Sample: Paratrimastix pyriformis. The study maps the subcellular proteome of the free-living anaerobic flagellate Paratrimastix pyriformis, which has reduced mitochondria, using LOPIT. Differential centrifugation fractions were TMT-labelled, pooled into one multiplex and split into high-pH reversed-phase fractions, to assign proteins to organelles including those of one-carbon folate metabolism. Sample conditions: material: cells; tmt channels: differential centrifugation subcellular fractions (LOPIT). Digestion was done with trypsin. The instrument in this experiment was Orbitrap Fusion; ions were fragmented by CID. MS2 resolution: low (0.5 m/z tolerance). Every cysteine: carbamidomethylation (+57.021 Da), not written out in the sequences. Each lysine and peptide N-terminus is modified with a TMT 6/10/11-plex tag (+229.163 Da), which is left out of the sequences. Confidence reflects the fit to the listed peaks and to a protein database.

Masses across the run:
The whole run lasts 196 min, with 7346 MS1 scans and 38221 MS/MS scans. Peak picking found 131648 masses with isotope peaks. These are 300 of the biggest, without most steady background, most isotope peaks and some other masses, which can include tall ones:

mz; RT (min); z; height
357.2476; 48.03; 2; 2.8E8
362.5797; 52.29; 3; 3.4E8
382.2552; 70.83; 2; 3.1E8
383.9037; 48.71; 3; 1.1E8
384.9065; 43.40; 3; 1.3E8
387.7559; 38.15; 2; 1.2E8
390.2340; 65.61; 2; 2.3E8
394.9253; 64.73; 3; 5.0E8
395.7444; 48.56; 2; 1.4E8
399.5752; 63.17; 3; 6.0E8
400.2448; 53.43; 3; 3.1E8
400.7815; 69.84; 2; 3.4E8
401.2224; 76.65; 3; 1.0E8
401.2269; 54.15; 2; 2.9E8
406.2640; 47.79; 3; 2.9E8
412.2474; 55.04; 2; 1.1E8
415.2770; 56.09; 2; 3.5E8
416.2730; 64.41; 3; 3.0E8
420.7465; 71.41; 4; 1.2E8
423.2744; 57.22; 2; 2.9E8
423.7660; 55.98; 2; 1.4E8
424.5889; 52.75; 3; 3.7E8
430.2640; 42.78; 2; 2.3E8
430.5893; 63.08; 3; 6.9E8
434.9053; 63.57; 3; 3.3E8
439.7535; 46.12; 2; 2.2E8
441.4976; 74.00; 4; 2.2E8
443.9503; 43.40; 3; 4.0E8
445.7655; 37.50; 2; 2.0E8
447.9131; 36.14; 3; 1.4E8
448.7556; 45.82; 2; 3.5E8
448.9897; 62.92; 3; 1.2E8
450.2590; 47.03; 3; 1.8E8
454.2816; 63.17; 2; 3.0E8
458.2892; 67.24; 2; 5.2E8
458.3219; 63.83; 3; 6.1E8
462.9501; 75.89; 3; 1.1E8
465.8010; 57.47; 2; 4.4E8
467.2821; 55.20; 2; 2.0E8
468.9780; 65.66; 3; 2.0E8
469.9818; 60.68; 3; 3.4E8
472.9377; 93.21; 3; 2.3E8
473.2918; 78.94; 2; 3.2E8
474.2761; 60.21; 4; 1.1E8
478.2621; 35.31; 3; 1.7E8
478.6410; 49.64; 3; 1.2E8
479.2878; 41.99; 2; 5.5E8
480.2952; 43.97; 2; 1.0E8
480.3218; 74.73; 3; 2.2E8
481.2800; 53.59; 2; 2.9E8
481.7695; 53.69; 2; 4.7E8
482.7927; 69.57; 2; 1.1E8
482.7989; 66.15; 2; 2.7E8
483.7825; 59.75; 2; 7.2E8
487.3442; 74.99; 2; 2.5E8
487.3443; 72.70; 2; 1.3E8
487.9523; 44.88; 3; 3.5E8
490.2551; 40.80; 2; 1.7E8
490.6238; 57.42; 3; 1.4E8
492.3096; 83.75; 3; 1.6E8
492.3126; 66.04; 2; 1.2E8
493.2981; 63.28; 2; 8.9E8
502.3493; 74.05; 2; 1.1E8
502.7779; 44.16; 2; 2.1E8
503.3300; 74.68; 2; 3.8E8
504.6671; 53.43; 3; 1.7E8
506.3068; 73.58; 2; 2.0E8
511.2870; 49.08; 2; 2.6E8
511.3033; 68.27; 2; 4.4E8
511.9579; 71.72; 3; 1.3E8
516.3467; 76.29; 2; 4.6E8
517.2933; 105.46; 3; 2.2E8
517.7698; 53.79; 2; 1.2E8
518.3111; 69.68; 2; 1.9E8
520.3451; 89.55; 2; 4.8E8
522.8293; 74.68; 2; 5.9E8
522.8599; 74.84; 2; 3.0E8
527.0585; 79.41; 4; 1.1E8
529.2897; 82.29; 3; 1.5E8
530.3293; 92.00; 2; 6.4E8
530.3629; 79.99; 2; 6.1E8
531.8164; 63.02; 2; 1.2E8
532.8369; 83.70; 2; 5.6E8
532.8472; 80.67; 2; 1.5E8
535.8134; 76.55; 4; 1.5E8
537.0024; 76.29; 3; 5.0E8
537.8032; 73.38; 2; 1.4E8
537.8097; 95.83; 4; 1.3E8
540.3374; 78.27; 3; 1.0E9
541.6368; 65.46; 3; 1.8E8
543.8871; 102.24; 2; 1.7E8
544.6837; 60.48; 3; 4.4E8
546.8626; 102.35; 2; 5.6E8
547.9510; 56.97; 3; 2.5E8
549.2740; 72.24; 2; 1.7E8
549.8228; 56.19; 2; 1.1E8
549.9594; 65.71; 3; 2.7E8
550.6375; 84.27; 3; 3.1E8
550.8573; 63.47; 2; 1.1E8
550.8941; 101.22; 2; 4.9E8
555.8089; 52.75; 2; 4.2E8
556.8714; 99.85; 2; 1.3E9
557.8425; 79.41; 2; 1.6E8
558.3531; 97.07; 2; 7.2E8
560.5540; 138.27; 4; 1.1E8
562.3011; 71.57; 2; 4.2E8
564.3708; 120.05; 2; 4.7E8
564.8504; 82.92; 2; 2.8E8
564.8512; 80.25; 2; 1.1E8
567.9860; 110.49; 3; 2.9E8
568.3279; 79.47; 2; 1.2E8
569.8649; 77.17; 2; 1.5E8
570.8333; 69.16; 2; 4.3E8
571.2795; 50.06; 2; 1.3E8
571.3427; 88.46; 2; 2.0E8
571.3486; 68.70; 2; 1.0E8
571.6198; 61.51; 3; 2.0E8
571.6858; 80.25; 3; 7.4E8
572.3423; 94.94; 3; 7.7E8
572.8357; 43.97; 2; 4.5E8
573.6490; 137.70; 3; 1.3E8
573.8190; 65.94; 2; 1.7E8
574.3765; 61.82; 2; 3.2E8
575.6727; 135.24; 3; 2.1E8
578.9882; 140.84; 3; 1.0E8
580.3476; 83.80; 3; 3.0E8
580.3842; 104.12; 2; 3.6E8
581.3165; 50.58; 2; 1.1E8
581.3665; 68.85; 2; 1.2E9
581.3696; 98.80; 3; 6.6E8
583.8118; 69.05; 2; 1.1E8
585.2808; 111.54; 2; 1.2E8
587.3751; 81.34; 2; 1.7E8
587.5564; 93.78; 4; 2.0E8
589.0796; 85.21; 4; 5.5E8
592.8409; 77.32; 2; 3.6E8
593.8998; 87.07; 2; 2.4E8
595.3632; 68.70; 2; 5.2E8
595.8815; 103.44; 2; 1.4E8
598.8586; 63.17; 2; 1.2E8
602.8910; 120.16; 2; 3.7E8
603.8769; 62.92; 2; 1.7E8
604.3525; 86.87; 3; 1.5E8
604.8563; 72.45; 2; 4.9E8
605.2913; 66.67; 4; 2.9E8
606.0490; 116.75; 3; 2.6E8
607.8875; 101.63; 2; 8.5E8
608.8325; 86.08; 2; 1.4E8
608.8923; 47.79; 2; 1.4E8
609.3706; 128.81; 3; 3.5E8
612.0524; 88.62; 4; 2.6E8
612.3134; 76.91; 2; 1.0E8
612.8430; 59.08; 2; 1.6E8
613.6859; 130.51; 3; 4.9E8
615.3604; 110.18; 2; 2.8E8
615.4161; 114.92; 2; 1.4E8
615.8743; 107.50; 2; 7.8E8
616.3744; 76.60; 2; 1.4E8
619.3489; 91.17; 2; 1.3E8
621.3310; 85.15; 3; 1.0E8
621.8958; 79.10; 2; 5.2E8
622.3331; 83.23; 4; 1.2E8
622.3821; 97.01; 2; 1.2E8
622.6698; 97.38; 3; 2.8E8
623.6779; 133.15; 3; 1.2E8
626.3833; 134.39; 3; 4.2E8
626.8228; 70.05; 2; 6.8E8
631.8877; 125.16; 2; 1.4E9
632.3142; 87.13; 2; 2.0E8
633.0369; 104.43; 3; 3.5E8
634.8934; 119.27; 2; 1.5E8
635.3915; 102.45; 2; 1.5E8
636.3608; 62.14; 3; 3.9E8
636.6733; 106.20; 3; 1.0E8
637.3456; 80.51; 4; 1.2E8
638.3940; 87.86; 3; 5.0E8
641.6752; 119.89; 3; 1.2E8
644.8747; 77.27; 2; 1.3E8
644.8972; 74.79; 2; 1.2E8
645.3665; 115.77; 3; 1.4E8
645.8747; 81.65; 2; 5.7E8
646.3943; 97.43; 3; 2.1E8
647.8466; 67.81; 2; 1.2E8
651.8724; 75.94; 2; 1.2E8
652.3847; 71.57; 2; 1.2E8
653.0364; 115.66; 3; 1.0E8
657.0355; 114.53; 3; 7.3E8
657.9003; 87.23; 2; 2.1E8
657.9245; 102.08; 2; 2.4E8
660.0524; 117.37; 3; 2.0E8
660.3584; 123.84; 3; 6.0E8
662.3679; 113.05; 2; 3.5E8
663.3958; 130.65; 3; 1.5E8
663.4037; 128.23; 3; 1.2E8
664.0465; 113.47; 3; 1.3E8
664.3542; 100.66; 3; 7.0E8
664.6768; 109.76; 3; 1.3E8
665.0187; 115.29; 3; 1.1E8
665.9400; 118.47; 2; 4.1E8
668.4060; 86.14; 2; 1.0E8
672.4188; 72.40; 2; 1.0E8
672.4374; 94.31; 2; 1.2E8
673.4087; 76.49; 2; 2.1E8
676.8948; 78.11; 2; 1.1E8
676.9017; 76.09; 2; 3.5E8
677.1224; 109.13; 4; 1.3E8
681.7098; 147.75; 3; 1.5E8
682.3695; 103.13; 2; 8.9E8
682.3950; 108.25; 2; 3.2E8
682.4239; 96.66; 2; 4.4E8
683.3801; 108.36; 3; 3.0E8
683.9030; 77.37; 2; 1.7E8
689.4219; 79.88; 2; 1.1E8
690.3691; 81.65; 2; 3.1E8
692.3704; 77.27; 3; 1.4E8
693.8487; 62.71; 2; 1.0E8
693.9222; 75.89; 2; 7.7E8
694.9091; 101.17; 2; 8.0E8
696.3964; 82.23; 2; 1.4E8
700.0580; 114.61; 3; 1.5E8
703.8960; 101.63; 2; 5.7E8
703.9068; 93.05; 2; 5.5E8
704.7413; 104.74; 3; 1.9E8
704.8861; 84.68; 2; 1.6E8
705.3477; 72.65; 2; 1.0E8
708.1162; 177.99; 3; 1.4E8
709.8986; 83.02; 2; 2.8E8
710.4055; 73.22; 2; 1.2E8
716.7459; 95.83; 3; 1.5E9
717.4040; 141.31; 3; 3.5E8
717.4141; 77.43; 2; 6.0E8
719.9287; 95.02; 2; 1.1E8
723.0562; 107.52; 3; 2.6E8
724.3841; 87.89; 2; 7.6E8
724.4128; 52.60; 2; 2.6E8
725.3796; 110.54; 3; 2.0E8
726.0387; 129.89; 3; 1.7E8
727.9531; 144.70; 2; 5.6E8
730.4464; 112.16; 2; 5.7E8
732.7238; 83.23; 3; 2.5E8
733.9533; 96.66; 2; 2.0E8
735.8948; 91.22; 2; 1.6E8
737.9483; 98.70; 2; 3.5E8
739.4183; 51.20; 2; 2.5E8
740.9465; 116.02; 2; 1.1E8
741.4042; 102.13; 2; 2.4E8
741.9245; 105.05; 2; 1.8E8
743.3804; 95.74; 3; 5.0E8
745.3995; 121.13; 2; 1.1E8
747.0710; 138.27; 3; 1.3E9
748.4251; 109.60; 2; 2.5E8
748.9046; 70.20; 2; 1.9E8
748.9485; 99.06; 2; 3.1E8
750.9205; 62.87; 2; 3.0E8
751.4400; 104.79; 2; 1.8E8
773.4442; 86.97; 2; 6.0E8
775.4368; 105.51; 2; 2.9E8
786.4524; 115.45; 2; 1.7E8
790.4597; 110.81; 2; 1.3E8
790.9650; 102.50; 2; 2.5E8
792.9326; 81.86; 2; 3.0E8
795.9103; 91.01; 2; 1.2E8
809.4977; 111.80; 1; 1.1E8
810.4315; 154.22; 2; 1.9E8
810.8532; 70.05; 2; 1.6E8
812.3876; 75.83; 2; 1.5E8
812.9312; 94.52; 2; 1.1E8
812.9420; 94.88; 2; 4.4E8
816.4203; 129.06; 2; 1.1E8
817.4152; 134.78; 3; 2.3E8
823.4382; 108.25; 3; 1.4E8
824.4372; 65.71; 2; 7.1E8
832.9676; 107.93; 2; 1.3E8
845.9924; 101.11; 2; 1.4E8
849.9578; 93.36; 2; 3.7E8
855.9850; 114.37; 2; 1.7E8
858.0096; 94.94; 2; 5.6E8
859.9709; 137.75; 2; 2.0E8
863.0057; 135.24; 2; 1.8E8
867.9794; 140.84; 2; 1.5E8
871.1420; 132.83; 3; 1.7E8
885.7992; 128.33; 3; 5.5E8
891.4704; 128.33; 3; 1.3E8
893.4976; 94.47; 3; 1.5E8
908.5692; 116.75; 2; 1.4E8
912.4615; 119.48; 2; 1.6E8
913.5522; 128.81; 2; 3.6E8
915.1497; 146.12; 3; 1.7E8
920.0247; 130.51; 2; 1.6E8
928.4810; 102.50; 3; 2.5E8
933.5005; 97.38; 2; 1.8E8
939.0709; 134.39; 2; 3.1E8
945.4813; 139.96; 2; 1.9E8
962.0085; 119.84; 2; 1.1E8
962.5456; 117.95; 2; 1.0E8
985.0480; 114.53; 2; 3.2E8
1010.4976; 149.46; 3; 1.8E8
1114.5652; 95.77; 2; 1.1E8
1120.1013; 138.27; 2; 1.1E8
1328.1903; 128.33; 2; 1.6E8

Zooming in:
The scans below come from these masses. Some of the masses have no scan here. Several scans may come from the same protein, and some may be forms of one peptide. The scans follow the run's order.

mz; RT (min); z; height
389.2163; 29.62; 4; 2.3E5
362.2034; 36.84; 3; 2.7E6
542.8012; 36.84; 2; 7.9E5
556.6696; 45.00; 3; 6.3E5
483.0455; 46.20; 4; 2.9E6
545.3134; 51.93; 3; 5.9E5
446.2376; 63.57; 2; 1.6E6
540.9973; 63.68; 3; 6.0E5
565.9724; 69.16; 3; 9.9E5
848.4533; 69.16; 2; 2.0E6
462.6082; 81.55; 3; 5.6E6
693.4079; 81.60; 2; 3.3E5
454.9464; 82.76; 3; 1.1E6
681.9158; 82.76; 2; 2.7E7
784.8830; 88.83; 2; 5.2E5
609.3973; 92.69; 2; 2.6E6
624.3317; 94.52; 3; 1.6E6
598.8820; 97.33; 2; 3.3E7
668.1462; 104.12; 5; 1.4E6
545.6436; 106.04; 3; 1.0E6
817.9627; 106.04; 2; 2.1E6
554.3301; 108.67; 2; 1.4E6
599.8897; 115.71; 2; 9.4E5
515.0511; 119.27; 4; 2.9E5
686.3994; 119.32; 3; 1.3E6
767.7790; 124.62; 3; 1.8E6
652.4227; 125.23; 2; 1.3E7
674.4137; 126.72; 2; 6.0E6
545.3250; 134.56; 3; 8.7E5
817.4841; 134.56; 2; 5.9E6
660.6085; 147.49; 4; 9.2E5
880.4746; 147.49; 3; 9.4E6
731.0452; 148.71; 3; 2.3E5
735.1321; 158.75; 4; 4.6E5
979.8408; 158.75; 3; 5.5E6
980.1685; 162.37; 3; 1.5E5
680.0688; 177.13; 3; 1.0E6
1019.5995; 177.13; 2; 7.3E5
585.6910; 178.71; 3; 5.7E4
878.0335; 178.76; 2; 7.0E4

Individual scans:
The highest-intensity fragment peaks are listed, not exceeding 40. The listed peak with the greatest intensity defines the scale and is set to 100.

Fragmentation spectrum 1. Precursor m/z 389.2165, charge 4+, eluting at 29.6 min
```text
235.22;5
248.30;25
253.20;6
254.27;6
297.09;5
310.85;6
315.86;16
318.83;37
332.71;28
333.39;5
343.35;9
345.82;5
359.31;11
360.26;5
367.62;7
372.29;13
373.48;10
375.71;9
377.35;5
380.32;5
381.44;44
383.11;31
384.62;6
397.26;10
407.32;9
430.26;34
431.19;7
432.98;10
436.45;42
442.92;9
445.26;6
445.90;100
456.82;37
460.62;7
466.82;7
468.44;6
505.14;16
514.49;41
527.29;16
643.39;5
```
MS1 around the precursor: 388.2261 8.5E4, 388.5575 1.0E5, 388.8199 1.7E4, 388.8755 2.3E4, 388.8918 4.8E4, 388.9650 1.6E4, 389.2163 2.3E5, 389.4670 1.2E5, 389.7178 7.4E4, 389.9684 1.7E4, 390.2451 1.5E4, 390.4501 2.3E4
Fragment annotation: none
Match: no confident match

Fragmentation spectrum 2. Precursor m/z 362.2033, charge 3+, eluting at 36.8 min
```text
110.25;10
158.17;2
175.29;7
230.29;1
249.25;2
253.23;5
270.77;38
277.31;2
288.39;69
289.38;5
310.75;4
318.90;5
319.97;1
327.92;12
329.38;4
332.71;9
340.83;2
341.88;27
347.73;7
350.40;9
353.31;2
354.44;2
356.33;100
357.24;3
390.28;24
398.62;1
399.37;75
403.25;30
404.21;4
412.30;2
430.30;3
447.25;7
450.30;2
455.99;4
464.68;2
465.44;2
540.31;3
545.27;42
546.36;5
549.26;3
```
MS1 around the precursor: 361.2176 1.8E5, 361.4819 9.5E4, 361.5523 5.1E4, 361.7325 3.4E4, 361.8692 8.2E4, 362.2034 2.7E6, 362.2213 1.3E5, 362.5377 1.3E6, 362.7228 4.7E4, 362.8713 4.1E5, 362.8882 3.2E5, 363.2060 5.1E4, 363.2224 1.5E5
Fragment annotation: {"356.33": "parent-H2O^3+", "399.37": "b5^2+", "288.39": "y2", "545.27": "b3", "270.77": "y4^2+", "403.25": "y3", "341.88": "b4^2+", "390.28": "b5-H2O^2+", "110.25": "imm H", "332.71": "b4-H2O^2+", "175.29": "y1", "546.36": "b3 M+1", "329.38": "b1", "455.99": "b6^2+", "404.21": "y3 M+1", "540.31": "y4", "430.30": "b2"}
Match: VTDHDIR
Reliability: 0.98

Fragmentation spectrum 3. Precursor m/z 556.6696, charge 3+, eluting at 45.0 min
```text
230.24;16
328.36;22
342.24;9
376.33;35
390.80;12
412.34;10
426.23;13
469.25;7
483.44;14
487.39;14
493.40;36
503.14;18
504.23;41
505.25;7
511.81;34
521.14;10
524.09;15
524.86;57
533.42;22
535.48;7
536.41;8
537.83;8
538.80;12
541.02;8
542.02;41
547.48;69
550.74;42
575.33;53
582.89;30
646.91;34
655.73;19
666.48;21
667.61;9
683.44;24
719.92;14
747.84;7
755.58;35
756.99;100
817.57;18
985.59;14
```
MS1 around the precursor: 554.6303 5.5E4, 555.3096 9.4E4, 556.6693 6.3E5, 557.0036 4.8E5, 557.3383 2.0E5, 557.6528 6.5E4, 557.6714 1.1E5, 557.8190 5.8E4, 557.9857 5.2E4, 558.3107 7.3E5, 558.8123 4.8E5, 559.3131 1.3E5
Fragment annotation: {"547.48": "b10^2+", "575.33": "y3", "550.74": "parent-H2O^3+", "504.23": "y2", "493.40": "y9^2+", "376.33": "y1", "511.81": "b9^2+", "646.91": "b12^2+", "582.89": "b11^2+", "683.44": "b4", "666.48": "b4-NH3", "817.57": "y7", "483.44": "b8^2+", "985.59": "y9", "487.39": "b2", "426.23": "b6^2+", "390.80": "b5^2+", "538.80": "b10-NH3^2+ or b10-H2O^2+", "667.61": "b4-NH3 M+1", "342.24": "b4^2+", "469.25": "b2-H2O", "505.25": "y2 M+1"}
Match: RTPVPAGGGAAQK
Reliability: 0.99

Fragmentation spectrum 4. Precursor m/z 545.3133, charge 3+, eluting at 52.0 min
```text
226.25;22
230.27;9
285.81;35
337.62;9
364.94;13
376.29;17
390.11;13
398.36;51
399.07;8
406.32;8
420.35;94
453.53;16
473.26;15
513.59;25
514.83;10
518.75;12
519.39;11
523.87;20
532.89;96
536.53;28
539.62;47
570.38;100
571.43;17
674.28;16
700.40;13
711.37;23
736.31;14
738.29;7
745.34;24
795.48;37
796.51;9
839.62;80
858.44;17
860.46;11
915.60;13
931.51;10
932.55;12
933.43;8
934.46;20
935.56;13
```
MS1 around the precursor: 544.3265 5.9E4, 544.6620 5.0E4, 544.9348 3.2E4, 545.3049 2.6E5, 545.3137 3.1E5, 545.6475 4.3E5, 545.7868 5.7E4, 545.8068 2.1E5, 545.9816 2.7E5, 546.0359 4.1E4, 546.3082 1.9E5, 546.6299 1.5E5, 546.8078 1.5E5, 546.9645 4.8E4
Fragment annotation: {"570.38": "y3", "532.89": "b7^2+", "420.35": "b5^2+", "398.36": "y5^2+", "539.62": "parent-H2O^3+", "795.48": "y5", "285.81": "y3^2+", "711.37": "b4", "523.87": "b7-H2O^2+", "571.43": "y3 M+1", "376.29": "y1", "473.26": "y2", "796.51": "y5 M+1"}
Match: LACHQPQPPK
Reliability: 0.99

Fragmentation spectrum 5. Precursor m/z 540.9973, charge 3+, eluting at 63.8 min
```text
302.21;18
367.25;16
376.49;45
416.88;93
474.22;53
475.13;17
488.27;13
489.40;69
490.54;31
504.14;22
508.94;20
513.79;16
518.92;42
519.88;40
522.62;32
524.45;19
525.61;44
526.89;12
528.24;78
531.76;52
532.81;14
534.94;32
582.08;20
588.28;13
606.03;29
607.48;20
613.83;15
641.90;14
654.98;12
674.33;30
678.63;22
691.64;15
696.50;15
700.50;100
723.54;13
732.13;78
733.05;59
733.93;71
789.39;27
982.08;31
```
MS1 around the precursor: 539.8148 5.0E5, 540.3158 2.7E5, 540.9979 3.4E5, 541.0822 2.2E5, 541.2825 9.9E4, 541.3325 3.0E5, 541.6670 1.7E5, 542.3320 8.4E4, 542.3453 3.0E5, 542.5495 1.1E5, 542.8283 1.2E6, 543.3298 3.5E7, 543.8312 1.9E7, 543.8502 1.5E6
Fragment annotation: none
Match: unknown

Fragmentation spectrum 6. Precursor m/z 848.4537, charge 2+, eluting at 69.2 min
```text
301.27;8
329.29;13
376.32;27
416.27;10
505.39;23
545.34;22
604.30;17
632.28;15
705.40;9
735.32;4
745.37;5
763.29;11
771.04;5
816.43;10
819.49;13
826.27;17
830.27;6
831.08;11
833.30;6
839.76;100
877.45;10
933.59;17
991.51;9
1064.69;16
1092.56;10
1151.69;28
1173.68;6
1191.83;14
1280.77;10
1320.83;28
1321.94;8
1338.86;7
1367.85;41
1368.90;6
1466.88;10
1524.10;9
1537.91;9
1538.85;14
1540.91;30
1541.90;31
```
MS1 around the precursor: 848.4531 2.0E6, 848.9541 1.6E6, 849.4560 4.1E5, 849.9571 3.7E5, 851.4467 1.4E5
Fragment annotation: {"839.76": "parent-H2O^2+", "1367.85": "y10", "1151.69": "y8", "1320.83": "b10", "376.32": "y1", "505.39": "y2", "545.34": "b3", "604.30": "y3", "933.59": "y6", "1064.69": "y7", "632.28": "b4", "1191.83": "b9", "329.29": "b1", "819.49": "y5", "763.29": "b5", "1280.77": "y9", "877.45": "b6", "1092.56": "b8", "416.27": "b2", "991.51": "b7", "705.40": "y4", "301.27": "a1", "1321.94": "b10 M+1", "1173.68": "b9-H2O", "1368.90": "y10 M+1", "745.37": "b5-H2O", "735.32": "a5"}
Match: VSESMNNTVEK
Reliability: 0.99

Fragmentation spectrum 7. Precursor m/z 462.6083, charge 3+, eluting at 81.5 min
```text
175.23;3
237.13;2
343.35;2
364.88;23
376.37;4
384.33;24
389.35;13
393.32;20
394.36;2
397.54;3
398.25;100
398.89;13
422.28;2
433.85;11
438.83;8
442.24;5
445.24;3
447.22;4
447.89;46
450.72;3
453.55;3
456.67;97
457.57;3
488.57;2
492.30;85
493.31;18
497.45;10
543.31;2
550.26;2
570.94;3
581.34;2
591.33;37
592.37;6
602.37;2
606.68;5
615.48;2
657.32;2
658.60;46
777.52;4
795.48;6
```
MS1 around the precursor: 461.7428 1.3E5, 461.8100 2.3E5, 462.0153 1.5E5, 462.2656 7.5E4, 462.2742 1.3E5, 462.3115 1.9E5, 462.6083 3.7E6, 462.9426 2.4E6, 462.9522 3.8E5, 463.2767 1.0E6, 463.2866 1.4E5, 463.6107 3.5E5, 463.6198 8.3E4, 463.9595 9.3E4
Fragment annotation: {"398.25": "b5^2+", "456.67": "parent-H2O^3+", "492.30": "y4", "447.89": "b6^2+", "658.60": "b4", "591.33": "y5", "364.88": "y6^2+", "393.32": "y3", "493.31": "y4 M+1", "389.35": "b5-H2O^2+", "497.45": "b7^2+", "438.83": "b6-H2O^2+", "795.48": "b5", "592.37": "y5 M+1", "442.24": "b2", "777.52": "b5-H2O", "175.23": "y1", "570.94": "b8^2+", "343.35": "b1", "394.36": "y3 M+1", "543.31": "b3", "422.28": "y7^2+"}
Match: LVTDHVVFAR
Reliability: 0.99

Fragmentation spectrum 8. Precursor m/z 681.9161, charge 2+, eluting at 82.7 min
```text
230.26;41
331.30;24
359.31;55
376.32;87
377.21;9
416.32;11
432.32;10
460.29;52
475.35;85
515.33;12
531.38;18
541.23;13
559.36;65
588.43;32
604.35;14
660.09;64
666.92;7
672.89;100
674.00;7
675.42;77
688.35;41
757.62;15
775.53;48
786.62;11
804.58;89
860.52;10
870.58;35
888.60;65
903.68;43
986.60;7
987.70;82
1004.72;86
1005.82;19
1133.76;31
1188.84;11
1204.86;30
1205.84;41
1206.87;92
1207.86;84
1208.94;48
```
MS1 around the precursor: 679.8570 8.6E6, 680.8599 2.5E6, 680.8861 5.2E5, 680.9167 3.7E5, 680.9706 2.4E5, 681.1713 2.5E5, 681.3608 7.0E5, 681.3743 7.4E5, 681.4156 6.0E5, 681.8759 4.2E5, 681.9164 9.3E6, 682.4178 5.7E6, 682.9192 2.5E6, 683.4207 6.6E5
Fragment annotation: {"672.89": "parent-H2O^2+", "804.58": "y5", "376.32": "y1", "1004.72": "y7", "475.35": "y2", "987.70": "b7", "675.42": "y4", "888.60": "b6", "559.36": "b3", "359.31": "b1", "460.29": "b2", "775.53": "b5", "903.68": "y6", "688.35": "b4", "870.58": "b6-H2O", "588.43": "y3", "331.30": "a1", "1005.82": "y7 M+1", "531.38": "a3", "757.62": "b5-H2O", "541.23": "b3-H2O", "786.62": "y5-H2O", "860.52": "a6", "432.32": "a2", "377.21": "y1 M+1", "986.60": "y7-H2O"}
Match: ETVESIVK
Reliability: 0.99

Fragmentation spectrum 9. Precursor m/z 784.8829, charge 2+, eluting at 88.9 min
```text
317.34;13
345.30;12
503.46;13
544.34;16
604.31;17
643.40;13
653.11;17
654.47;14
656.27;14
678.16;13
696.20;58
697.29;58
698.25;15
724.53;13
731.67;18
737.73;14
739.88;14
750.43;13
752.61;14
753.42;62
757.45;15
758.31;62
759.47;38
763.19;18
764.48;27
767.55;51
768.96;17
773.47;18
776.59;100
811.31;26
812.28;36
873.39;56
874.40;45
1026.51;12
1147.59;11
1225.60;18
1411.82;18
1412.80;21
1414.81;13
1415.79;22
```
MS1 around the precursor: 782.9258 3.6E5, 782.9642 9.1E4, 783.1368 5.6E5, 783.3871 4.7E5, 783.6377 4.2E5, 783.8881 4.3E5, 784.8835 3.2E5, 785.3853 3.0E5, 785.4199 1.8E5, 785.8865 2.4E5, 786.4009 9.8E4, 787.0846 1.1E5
Fragment annotation: {"758.31": "b5", "696.20": "y5", "873.39": "b6", "759.47": "b5 M+1", "811.31": "y6", "544.34": "b3", "643.40": "b4", "345.30": "b1"}
Match: DAQVDDCLFTR
Reliability: 0.99

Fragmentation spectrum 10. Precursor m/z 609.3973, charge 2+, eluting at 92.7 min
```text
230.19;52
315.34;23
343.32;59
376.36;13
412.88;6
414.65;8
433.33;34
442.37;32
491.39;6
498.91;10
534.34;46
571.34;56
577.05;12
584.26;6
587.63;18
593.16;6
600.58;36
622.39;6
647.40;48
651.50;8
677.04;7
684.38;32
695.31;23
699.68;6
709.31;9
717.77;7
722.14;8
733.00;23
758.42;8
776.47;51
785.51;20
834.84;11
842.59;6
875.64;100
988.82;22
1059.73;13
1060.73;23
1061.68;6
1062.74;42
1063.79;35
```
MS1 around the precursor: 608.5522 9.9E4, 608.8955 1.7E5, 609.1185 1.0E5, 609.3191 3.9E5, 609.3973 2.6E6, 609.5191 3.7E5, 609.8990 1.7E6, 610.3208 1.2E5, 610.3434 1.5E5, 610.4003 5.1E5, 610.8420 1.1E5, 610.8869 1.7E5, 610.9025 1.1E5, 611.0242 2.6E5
Fragment annotation: {"875.64": "y6", "343.32": "b1", "571.34": "b3", "776.47": "y5", "647.40": "y4", "534.34": "y3", "600.58": "parent-H2O^2+", "433.33": "y2", "684.38": "b4", "442.37": "b2", "315.34": "a1 or y4-H2O^2+", "785.51": "b5", "376.36": "y1", "758.42": "y5-H2O", "842.59": "b6"}
Match: IVELTGK
Reliability: 0.85
Runners-up: LVELTGK, probability 0.10

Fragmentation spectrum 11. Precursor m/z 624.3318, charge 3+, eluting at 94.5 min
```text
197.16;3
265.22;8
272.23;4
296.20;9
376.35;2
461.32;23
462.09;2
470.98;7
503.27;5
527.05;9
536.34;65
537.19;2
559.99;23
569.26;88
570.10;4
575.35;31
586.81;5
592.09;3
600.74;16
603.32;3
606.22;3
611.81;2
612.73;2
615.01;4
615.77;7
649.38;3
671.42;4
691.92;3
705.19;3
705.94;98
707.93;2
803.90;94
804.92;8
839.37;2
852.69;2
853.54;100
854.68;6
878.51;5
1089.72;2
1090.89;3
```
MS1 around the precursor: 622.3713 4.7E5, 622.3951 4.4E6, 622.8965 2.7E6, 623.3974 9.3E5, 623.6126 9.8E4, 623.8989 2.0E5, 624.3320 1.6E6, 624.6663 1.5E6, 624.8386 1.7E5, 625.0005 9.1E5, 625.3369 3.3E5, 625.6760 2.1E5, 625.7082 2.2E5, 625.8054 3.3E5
Fragment annotation: {"853.54": "b13^2+", "705.94": "b10^2+", "803.90": "b12^2+", "569.26": "b13^3+", "536.34": "b12^3+", "461.32": "y4", "600.74": "b8^2+", "265.22": "y2", "671.42": "y6", "611.81": "y10^2+"}
Match: QYGAHNYHPLPVVF
Reliability: 0.85

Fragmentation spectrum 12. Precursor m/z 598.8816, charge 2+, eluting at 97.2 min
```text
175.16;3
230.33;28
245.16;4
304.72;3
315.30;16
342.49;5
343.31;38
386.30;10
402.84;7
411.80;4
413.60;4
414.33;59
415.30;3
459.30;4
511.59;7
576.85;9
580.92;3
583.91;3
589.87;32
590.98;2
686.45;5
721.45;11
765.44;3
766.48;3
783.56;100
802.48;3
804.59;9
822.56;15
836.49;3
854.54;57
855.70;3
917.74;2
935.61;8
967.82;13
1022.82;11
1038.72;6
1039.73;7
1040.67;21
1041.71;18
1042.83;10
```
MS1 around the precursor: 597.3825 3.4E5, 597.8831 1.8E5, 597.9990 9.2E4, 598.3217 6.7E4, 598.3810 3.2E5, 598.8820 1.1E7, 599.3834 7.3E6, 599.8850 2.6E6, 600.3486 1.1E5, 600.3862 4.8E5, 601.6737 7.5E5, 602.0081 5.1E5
Fragment annotation: {"783.56": "y7", "414.33": "b2", "854.54": "y8", "343.31": "b1", "589.87": "parent-H2O^2+", "315.30": "a1", "822.56": "b6", "1022.82": "b8", "721.45": "b5", "386.30": "a2", "804.59": "b6-H2O", "935.61": "b7", "686.45": "y6", "459.30": "y4-NH3", "245.16": "y2-NH3", "766.48": "y7-NH3", "855.70": "y8 M+1", "175.16": "y1", "836.49": "y8-H2O", "765.44": "y7-H2O", "415.30": "b2 M+1", "917.74": "b7-H2O"}
Match: LAPPLTISR
Reliability: 0.99

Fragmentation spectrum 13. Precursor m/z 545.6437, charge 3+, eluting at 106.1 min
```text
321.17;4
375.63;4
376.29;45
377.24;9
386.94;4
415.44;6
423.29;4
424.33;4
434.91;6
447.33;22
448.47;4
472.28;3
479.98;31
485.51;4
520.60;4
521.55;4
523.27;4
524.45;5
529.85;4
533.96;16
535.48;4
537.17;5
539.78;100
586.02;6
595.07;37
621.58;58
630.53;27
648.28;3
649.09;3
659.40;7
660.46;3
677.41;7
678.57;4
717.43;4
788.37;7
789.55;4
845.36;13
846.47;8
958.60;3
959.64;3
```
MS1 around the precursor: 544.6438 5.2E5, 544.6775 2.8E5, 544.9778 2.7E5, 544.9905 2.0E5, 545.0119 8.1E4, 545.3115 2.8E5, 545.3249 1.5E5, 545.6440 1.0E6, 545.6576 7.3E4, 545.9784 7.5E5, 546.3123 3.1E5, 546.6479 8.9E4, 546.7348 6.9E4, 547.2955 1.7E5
Fragment annotation: {"539.78": "parent-H2O^3+", "621.58": "b10-H2O^2+", "376.29": "y1", "595.07": "b9^2+", "479.98": "b7^2+", "630.53": "b10^2+", "447.33": "y2", "845.36": "b6", "377.24": "y1 M+1", "846.47": "b6 M+1", "659.40": "y4-H2O", "788.37": "b5", "677.41": "y4", "717.43": "b4", "789.55": "b5 M+1", "448.47": "y2 M+1", "423.29": "b6^2+", "678.57": "y4 M+1", "958.60": "b7"}
Match: WSDVAGLETAK
Reliability: 0.99

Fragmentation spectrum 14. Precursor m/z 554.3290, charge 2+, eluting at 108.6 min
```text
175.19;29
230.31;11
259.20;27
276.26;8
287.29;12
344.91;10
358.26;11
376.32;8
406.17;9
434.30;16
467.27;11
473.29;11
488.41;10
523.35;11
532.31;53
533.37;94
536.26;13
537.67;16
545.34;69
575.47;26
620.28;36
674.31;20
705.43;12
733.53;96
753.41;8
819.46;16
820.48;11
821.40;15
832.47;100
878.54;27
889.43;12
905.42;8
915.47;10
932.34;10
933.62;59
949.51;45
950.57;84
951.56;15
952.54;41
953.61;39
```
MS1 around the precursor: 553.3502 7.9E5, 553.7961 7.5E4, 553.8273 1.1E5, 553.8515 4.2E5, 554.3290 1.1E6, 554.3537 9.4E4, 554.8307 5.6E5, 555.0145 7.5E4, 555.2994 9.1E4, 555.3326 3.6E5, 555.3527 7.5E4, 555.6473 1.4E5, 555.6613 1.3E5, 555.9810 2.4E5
Fragment annotation: {"733.53": "b4", "533.37": "b2", "545.34": "parent-H2O^2+", "933.62": "b6", "620.28": "b3", "175.19": "y1", "575.47": "y5", "705.43": "y6-NH3", "358.26": "a1 or y3-NH3", "488.41": "y4"}
Match: RM[Oxidation]SLSLR
Reliability: 0.35
Runners-up: M[Oxidation]RSLSLR, probability 0.25

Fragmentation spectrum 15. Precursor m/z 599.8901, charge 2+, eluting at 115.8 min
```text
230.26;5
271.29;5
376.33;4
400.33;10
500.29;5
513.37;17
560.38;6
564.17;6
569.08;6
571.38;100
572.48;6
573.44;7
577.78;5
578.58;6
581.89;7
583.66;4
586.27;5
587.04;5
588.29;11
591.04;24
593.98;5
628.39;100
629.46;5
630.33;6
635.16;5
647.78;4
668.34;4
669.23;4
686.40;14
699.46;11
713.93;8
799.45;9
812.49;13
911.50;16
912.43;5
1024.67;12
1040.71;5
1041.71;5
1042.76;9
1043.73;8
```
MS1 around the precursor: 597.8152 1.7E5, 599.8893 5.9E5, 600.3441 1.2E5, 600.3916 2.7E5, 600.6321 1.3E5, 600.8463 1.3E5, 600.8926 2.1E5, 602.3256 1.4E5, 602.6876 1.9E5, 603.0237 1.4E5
Fragment annotation: {"571.38": "y5", "628.39": "b4", "591.04": "parent-H2O^2+", "513.37": "b3", "911.50": "b7", "686.40": "y6", "812.49": "b6", "1024.67": "b8", "699.46": "b5", "400.33": "b2", "799.45": "y7", "572.48": "y5 M+1", "629.46": "b4 M+1", "912.43": "b7 M+1", "500.29": "y4"}
Match: GLLN[Deamidated]AIVIR
Reliability: 0.99

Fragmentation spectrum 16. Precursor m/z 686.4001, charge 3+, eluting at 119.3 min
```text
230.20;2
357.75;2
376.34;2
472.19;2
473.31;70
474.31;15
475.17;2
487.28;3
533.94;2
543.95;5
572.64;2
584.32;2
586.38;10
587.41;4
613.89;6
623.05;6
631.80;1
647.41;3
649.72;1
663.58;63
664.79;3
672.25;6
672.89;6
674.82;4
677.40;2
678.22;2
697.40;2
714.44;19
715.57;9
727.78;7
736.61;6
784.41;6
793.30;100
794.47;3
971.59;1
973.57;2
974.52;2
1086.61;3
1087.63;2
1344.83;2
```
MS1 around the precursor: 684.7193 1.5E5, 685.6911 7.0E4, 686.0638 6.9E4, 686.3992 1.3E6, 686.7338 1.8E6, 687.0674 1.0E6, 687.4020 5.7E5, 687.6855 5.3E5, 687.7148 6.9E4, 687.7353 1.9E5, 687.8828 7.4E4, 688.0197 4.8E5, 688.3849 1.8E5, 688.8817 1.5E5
Fragment annotation: {"793.30": "b13^2+", "473.31": "y2", "663.58": "b11-H2O^2+", "714.44": "y4", "474.31": "y2 M+1", "586.38": "y3", "715.57": "y4 M+1", "672.25": "b11^2+", "613.89": "b10-H2O^2+", "623.05": "b10^2+", "736.61": "b12^2+", "543.95": "b8^2+", "587.41": "y3 M+1", "1086.61": "b8", "487.28": "b7^2+", "584.32": "b4", "973.57": "b7", "1087.63": "b8 M+1", "971.59": "y7"}
Match: IAAVCNDIGTVQLPK
Reliability: 0.99

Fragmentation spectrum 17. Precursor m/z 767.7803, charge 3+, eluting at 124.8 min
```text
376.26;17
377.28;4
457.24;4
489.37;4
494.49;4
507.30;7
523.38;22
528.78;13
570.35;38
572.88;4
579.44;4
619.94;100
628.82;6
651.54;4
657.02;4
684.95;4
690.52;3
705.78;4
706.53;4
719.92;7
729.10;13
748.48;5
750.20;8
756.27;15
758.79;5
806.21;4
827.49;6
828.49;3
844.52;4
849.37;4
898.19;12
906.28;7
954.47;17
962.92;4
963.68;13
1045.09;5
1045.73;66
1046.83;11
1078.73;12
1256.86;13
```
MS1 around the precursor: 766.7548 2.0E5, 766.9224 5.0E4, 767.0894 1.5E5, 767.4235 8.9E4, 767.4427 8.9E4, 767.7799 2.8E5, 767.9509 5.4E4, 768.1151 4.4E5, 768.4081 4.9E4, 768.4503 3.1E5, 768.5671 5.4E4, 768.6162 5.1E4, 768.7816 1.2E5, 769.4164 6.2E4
Fragment annotation: {"619.94": "b11-H2O^2+", "1045.73": "y7", "570.35": "b10-H2O^2+", "523.38": "y7^2+", "376.26": "y1", "954.47": "b17-H2O^2+", "963.68": "b17^2+", "1256.86": "b11", "528.78": "b9^2+", "898.19": "b16^2+", "1046.83": "y7 M+1", "507.30": "y2", "628.82": "b11^2+", "748.48": "y4", "579.44": "b10^2+", "489.37": "y2-H2O", "844.52": "y5-NH3", "572.88": "y8^2+", "377.28": "y1 M+1"}
Match: ATVVGAEQATVPSLQLMK
Reliability: 0.90

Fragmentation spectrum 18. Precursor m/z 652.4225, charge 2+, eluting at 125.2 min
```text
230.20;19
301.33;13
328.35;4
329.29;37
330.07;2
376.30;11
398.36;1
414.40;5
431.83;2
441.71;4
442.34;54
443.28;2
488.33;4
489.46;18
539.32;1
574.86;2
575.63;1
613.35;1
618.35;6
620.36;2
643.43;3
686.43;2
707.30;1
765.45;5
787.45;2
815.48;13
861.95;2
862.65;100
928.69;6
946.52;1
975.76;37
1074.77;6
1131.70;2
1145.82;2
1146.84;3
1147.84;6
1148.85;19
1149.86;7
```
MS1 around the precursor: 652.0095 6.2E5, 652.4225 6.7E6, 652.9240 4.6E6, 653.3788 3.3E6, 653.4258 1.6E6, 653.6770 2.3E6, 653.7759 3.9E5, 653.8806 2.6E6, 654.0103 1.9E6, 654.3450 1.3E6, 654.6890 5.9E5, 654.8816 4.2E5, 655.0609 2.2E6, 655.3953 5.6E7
Fragment annotation: {"862.65": "y5", "442.34": "b2", "329.29": "b1", "975.76": "y6", "489.46": "y2", "815.48": "b5", "301.33": "a1", "376.30": "y1", "928.69": "b6", "618.35": "y3", "414.40": "a2", "765.45": "y4", "488.33": "y6^2+", "643.43": "parent-H2O^2+", "686.43": "b4", "443.28": "b2 M+1"}
Match: VLPFELK
Reliability: 0.99

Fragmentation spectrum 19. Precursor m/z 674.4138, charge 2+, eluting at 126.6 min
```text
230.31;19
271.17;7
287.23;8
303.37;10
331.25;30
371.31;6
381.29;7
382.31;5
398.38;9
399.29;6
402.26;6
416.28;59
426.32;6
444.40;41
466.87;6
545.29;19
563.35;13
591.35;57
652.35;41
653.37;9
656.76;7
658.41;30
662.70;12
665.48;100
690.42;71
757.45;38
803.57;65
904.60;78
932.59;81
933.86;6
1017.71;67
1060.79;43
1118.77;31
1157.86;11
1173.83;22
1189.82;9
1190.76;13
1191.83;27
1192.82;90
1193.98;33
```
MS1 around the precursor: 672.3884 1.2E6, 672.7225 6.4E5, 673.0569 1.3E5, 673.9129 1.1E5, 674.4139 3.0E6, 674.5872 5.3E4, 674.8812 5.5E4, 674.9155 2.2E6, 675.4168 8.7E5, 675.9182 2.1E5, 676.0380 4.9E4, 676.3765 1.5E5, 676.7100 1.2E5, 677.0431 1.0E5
Fragment annotation: {"665.48": "parent-H2O^2+", "932.59": "b6", "904.60": "y7", "690.42": "b4", "1017.71": "y8", "803.57": "b5", "416.28": "y3 or a2", "591.35": "b3", "1060.79": "b7", "444.40": "b2", "757.45": "y6", "658.41": "y5", "331.25": "b1", "1173.83": "b8", "545.29": "y4", "563.35": "a3", "303.37": "a1", "398.38": "y3-H2O", "271.17": "y2-NH3", "426.32": "b2-H2O"}
Match: TLFVLEQLR
Reliability: 0.99

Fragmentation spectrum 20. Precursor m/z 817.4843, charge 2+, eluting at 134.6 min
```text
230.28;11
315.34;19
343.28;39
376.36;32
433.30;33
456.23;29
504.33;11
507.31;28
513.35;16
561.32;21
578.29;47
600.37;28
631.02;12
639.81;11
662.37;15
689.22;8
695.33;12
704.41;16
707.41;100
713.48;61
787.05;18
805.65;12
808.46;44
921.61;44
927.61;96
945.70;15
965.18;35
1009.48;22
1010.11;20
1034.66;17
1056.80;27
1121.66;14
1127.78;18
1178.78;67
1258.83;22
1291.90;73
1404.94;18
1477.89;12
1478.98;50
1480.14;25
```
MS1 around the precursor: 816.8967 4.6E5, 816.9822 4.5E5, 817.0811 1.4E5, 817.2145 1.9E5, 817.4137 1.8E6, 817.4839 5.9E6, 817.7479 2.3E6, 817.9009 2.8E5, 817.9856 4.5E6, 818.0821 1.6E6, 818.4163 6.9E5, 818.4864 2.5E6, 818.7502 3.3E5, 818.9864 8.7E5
Fragment annotation: {"707.41": "y4", "927.61": "b7", "1291.90": "y10", "1178.78": "y9", "713.48": "b5", "578.29": "y3", "921.61": "y6", "808.46": "parent-H2O^2+", "343.28": "b1", "376.36": "y1", "456.23": "b2", "507.31": "y2", "600.37": "b4", "1056.80": "b8", "1258.83": "b10", "561.32": "y3-NH3 or y8^2+", "315.34": "a1", "1127.78": "b9", "1034.66": "y7", "513.35": "b3", "1121.66": "y8", "695.33": "b5-H2O"}
Match: ILGSLVDEAMK
Reliability: 0.99

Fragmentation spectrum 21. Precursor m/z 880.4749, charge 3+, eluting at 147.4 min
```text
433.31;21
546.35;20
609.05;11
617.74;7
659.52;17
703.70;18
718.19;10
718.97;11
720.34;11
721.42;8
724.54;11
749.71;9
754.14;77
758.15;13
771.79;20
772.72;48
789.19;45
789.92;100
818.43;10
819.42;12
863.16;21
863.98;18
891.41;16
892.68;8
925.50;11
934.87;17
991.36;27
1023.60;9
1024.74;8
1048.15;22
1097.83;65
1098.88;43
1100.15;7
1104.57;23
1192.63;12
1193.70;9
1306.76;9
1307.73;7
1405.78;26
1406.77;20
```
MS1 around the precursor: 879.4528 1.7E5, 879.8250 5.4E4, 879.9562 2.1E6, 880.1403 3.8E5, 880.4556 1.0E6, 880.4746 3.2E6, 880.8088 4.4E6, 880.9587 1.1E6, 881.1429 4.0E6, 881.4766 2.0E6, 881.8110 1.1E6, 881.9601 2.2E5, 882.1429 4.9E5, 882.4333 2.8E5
Fragment annotation: {"1097.83": "y8", "772.72": "y5", "1098.88": "y8 M+1", "991.36": "b14^2+", "1405.78": "b9", "433.31": "y2", "1406.77": "b9 M+1", "546.35": "y3", "771.79": "b10^2+", "703.70": "b9^2+", "934.87": "b13^2+", "659.52": "y4", "891.41": "b5", "1192.63": "b7", "609.05": "y9-H2O^2+", "925.50": "b13-H2O^2+", "724.54": "y11^2+", "1306.76": "b8", "1193.70": "b7 M+1", "1307.73": "b8 M+1", "617.74": "y9^2+"}
Match: LLCCDWDNVHPDILILGK
Reliability: 0.99

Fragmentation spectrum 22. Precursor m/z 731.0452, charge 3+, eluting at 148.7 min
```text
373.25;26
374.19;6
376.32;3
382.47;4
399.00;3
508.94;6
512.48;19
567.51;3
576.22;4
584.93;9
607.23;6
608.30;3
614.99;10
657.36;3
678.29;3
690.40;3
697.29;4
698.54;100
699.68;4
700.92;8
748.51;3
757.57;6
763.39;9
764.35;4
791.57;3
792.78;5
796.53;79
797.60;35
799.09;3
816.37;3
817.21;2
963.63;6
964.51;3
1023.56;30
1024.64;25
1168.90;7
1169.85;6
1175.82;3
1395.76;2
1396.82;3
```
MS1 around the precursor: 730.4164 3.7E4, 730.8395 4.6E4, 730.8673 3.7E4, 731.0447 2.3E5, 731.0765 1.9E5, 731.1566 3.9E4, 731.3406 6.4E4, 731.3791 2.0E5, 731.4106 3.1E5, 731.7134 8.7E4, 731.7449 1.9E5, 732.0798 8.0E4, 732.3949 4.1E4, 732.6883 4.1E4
Fragment annotation: {"614.99": "y13^2+", "700.92": "b11^2+", "508.94": "y11^2+", "963.63": "b6", "757.57": "b12^2+", "607.23": "y6", "792.78": "b13^2+", "678.29": "y7", "964.51": "b6 M+1", "791.57": "y8", "748.51": "b12-H2O^2+", "608.30": "y6 M+1", "816.37": "b5"}
Match: ELLACFPDPGALAGGFGNR
Reliability: 0.90

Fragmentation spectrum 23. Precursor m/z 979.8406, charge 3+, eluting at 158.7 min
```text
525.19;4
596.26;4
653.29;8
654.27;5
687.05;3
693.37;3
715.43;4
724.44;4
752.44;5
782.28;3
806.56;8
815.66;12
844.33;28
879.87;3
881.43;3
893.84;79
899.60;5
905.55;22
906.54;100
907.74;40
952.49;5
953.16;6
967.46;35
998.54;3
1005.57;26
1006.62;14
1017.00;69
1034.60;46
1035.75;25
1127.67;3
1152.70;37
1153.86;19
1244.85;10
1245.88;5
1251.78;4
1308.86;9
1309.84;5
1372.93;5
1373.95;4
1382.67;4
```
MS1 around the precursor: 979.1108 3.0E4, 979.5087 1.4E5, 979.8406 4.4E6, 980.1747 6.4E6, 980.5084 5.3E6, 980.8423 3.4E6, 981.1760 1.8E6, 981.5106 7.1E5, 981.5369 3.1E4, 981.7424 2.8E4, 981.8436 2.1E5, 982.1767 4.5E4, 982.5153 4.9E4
Fragment annotation: {"906.54": "y8", "893.84": "b15^2+", "1017.00": "y19^2+ or b17^2+", "1034.60": "b7", "1152.70": "y10", "967.46": "b16^2+", "844.33": "b14^2+", "1005.57": "y9", "1035.75": "b7 M+1", "905.55": "b6", "1153.86": "y10 M+1", "1006.62": "y9 M+1", "815.66": "b13^2+", "1244.85": "b9", "1308.86": "y12", "806.56": "b5", "1245.88": "b9 M+1", "1309.84": "y12 M+1", "1372.93": "b10", "952.49": "y18^2+", "1373.95": "b10 M+1", "1251.78": "y11", "693.37": "b4"}
Match: VCGFLVEPIQGEAGVFVPDDGYLAR
Reliability: 0.90

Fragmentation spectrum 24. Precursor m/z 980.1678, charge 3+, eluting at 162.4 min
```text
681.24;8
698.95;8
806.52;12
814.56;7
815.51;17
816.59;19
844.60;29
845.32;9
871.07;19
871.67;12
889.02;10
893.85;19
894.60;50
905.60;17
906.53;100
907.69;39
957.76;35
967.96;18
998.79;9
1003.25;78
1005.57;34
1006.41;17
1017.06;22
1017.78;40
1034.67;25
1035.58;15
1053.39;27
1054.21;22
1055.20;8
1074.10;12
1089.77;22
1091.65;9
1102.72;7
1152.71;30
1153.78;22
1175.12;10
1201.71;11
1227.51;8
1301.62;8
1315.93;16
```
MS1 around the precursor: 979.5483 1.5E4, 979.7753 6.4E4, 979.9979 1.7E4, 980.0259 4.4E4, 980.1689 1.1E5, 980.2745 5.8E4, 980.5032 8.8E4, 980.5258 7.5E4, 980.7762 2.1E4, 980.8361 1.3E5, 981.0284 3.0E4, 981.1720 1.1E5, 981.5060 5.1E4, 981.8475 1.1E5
Against scan 23, this peptide measures about 0.98 Da heavier. The peaks in common include scan 23's b5, b6, b7, b14^2+, y8, y9 and y10.
Fragment annotation: {"906.53": "y8", "1017.78": "y19^2+", "907.69": "y8 M+1", "1005.57": "y9", "1152.71": "y10", "844.60": "b14^2+", "1034.67": "b7", "1017.06": "b17^2+", "1153.78": "y10 M+1", "1006.41": "y9 M+1", "905.60": "b6", "1035.58": "b7 M+1", "806.52": "b5"}
Match: VCGFLVEPIQ[Deamidated]GEAGVFVPDDGYLAR
Reliability: 0.75

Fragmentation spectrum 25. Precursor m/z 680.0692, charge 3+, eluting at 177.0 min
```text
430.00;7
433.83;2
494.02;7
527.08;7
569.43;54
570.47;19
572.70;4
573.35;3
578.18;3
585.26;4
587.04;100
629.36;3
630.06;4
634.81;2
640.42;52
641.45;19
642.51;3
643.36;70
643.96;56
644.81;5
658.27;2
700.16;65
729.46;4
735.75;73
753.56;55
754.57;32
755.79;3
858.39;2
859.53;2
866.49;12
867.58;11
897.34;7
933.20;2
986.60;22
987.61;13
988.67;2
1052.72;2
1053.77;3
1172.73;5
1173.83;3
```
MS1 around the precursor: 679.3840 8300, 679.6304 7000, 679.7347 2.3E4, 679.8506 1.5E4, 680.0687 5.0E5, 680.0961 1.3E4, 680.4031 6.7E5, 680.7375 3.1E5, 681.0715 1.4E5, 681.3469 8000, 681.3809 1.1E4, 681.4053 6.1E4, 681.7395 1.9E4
Fragment annotation: {"587.04": "b8^2+", "735.75": "b11^2+", "643.36": "b9^2+", "700.16": "b10^2+", "753.56": "y7", "569.43": "y5", "640.42": "y6", "754.57": "y7 M+1", "986.60": "b7", "570.47": "y5 M+1", "641.45": "y6 M+1", "987.61": "b7 M+1", "866.49": "y8", "527.08": "y9^2+", "1172.73": "b8", "729.46": "b5", "1173.83": "b8 M+1", "1052.72": "y9", "858.39": "b6", "433.83": "y8^2+"}
Match: VTLDAEQWILAPLLAR
Reliability: 0.99

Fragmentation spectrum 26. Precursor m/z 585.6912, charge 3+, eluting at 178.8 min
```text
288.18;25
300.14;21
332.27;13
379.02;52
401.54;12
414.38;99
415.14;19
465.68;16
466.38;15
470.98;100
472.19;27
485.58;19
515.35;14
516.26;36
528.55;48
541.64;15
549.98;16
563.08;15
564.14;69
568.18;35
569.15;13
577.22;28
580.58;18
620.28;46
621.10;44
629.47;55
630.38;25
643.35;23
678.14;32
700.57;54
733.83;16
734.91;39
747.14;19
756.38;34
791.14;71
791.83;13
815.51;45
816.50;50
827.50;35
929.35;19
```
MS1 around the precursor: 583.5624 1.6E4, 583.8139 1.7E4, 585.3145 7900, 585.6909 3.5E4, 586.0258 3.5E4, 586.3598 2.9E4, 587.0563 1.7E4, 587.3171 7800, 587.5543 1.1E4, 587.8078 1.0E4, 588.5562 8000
Fragment annotation: {"470.98": "b8^2+", "414.38": "b7^2+", "791.14": "b14^2+", "564.14": "b10^2+", "629.47": "y5", "700.57": "y6", "528.55": "b9^2+", "620.28": "b11^2+", "815.51": "y7", "734.91": "b13^2+", "516.26": "y4", "827.50": "b7", "756.38": "b6", "678.14": "b12^2+", "288.18": "y2", "630.38": "y5 M+1", "643.35": "b5", "515.35": "b3"}
Match: TALAGLALDAIDLLR
Reliability: 0.99

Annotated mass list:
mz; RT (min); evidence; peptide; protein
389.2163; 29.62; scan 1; unassigned; -
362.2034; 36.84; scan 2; VTDHDIR; 26S proteasome non-ATPase regulatory subunit 12 (A0ABQ8U633)
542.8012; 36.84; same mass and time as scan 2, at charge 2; VTDHDIR; 26S proteasome non-ATPase regulatory subunit 12 (A0ABQ8U633)
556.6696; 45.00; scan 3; RTPVPAGGGAAQK; Vacuolar protein sorting-associated protein 4A (A0ABQ8UQ55)
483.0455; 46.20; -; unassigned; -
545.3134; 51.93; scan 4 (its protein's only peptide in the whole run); LACHQPQPPK; Methyltransferase domain-containing protein (A0ABQ8UNI1) (rests on one peptide)
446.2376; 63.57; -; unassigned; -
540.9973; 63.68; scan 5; unassigned; -
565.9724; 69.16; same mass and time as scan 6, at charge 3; VSESMNNTVEK; RRM domain-containing protein (A0ABQ8UV02)
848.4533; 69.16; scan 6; VSESMNNTVEK; RRM domain-containing protein (A0ABQ8UV02)
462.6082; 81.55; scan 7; LVTDHVVFAR; 26S proteasome non-ATPase regulatory subunit 12 (A0ABQ8U633)
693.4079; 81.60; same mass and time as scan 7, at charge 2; LVTDHVVFAR; 26S proteasome non-ATPase regulatory subunit 12 (A0ABQ8U633)
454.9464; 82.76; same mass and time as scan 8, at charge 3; ETVESIVK; Ornithine aminotransferase (A0ABQ8URU6)
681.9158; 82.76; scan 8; ETVESIVK; Ornithine aminotransferase (A0ABQ8URU6)
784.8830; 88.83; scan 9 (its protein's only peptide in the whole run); DAQVDDCLFTR; Right handed beta helix domain-containing protein (A0ABQ8UU65) (rests on one peptide)
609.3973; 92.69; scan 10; IVELTGK; RRM domain-containing protein (A0ABQ8UV02)
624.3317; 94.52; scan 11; QYGAHNYHPLPVVF; Ornithine aminotransferase (A0ABQ8URU6)
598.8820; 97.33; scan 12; LAPPLTISR; Ornithine aminotransferase (A0ABQ8URU6)
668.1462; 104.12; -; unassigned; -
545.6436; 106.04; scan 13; WSDVAGLETAK; Vacuolar protein sorting-associated protein 4A (A0ABQ8UQ55)
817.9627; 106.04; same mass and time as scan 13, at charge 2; WSDVAGLETAK; Vacuolar protein sorting-associated protein 4A (A0ABQ8UQ55)
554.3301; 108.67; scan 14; RM[Oxidation]SLSLR (only a guess); -
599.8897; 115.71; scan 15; GLLN[Deamidated]AIVIR; Ornithine aminotransferase (A0ABQ8URU6)
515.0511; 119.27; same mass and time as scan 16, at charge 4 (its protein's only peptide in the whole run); IAAVCNDIGTVQLPK; Hydrogenase maturase HydF (M4QSK6) (rests on one peptide)
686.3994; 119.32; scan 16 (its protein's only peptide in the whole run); IAAVCNDIGTVQLPK; Hydrogenase maturase HydF (M4QSK6) (rests on one peptide)
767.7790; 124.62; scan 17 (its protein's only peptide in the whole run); ATVVGAEQATVPSLQLMK; Uncharacterized protein (A0ABQ8UKE6) (rests on one peptide)
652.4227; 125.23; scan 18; VLPFELK; 26S proteasome non-ATPase regulatory subunit 12 (A0ABQ8U633)
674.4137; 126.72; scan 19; TLFVLEQLR; 26S proteasome non-ATPase regulatory subunit 12 (A0ABQ8U633)
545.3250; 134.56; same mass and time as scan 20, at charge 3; ILGSLVDEAMK; 26S proteasome non-ATPase regulatory subunit 12 (A0ABQ8U633)
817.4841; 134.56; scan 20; ILGSLVDEAMK; 26S proteasome non-ATPase regulatory subunit 12 (A0ABQ8U633)
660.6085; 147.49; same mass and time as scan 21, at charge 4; LLCCDWDNVHPDILILGK; Ornithine aminotransferase (A0ABQ8URU6)
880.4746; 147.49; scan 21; LLCCDWDNVHPDILILGK; Ornithine aminotransferase (A0ABQ8URU6)
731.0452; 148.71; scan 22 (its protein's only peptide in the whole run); ELLACFPDPGALAGGFGNR; Lipin family protein (A0ABQ8U9K4) (rests on one peptide)
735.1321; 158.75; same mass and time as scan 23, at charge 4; VCGFLVEPIQGEAGVFVPDDGYLAR; Ornithine aminotransferase (A0ABQ8URU6)
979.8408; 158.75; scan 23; VCGFLVEPIQGEAGVFVPDDGYLAR; Ornithine aminotransferase (A0ABQ8URU6)
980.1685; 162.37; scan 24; VCGFLVEPIQ[Deamidated]GEAGVFVPDDGYLAR (uncertain); Ornithine aminotransferase (A0ABQ8URU6), if the peptide is right
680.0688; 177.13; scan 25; VTLDAEQWILAPLLAR; 26S proteasome non-ATPase regulatory subunit 12 (A0ABQ8U633)
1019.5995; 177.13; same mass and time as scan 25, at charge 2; VTLDAEQWILAPLLAR; 26S proteasome non-ATPase regulatory subunit 12 (A0ABQ8U633)
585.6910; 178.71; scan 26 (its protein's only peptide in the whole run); TALAGLALDAIDLLR; DNA polymerase iota (A0ABQ8UAZ7) (rests on one peptide)
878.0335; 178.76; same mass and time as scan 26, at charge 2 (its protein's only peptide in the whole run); TALAGLALDAIDLLR; DNA polymerase iota (A0ABQ8UAZ7) (rests on one peptide)

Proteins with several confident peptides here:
- Scans 2, 7, 18, 19, 20 and 25: 6 peptides of 26S proteasome non-ATPase regulatory subunit 12 (PAPYR_10374, A0ABQ8U633). These scans cover residues 70-80, 84-90, 152-176, 378-384 and 416-425 of its 487 residues.
- Scans 3 and 13: 2 peptides of Vacuolar protein sorting-associated protein 4A (PAPYR_3255, A0ABQ8UQ55). These scans cover residues 79-91 and 127-137 of its 437 residues.
- Scans 6 and 10: 2 peptides of RRM domain-containing protein (PAPYR_870, A0ABQ8UV02). These scans cover residues 67-73 and 220-230 of its 432 residues.
- Scans 8, 11, 12, 15, 21 and 23: 6 peptides of Ornithine aminotransferase (PAPYR_2291, A0ABQ8URU6). These scans cover residues 30-43, 207-231, 258-275, 360-368, 398-406 and 418-425 of its 435 residues. Scan 24 may belong here too.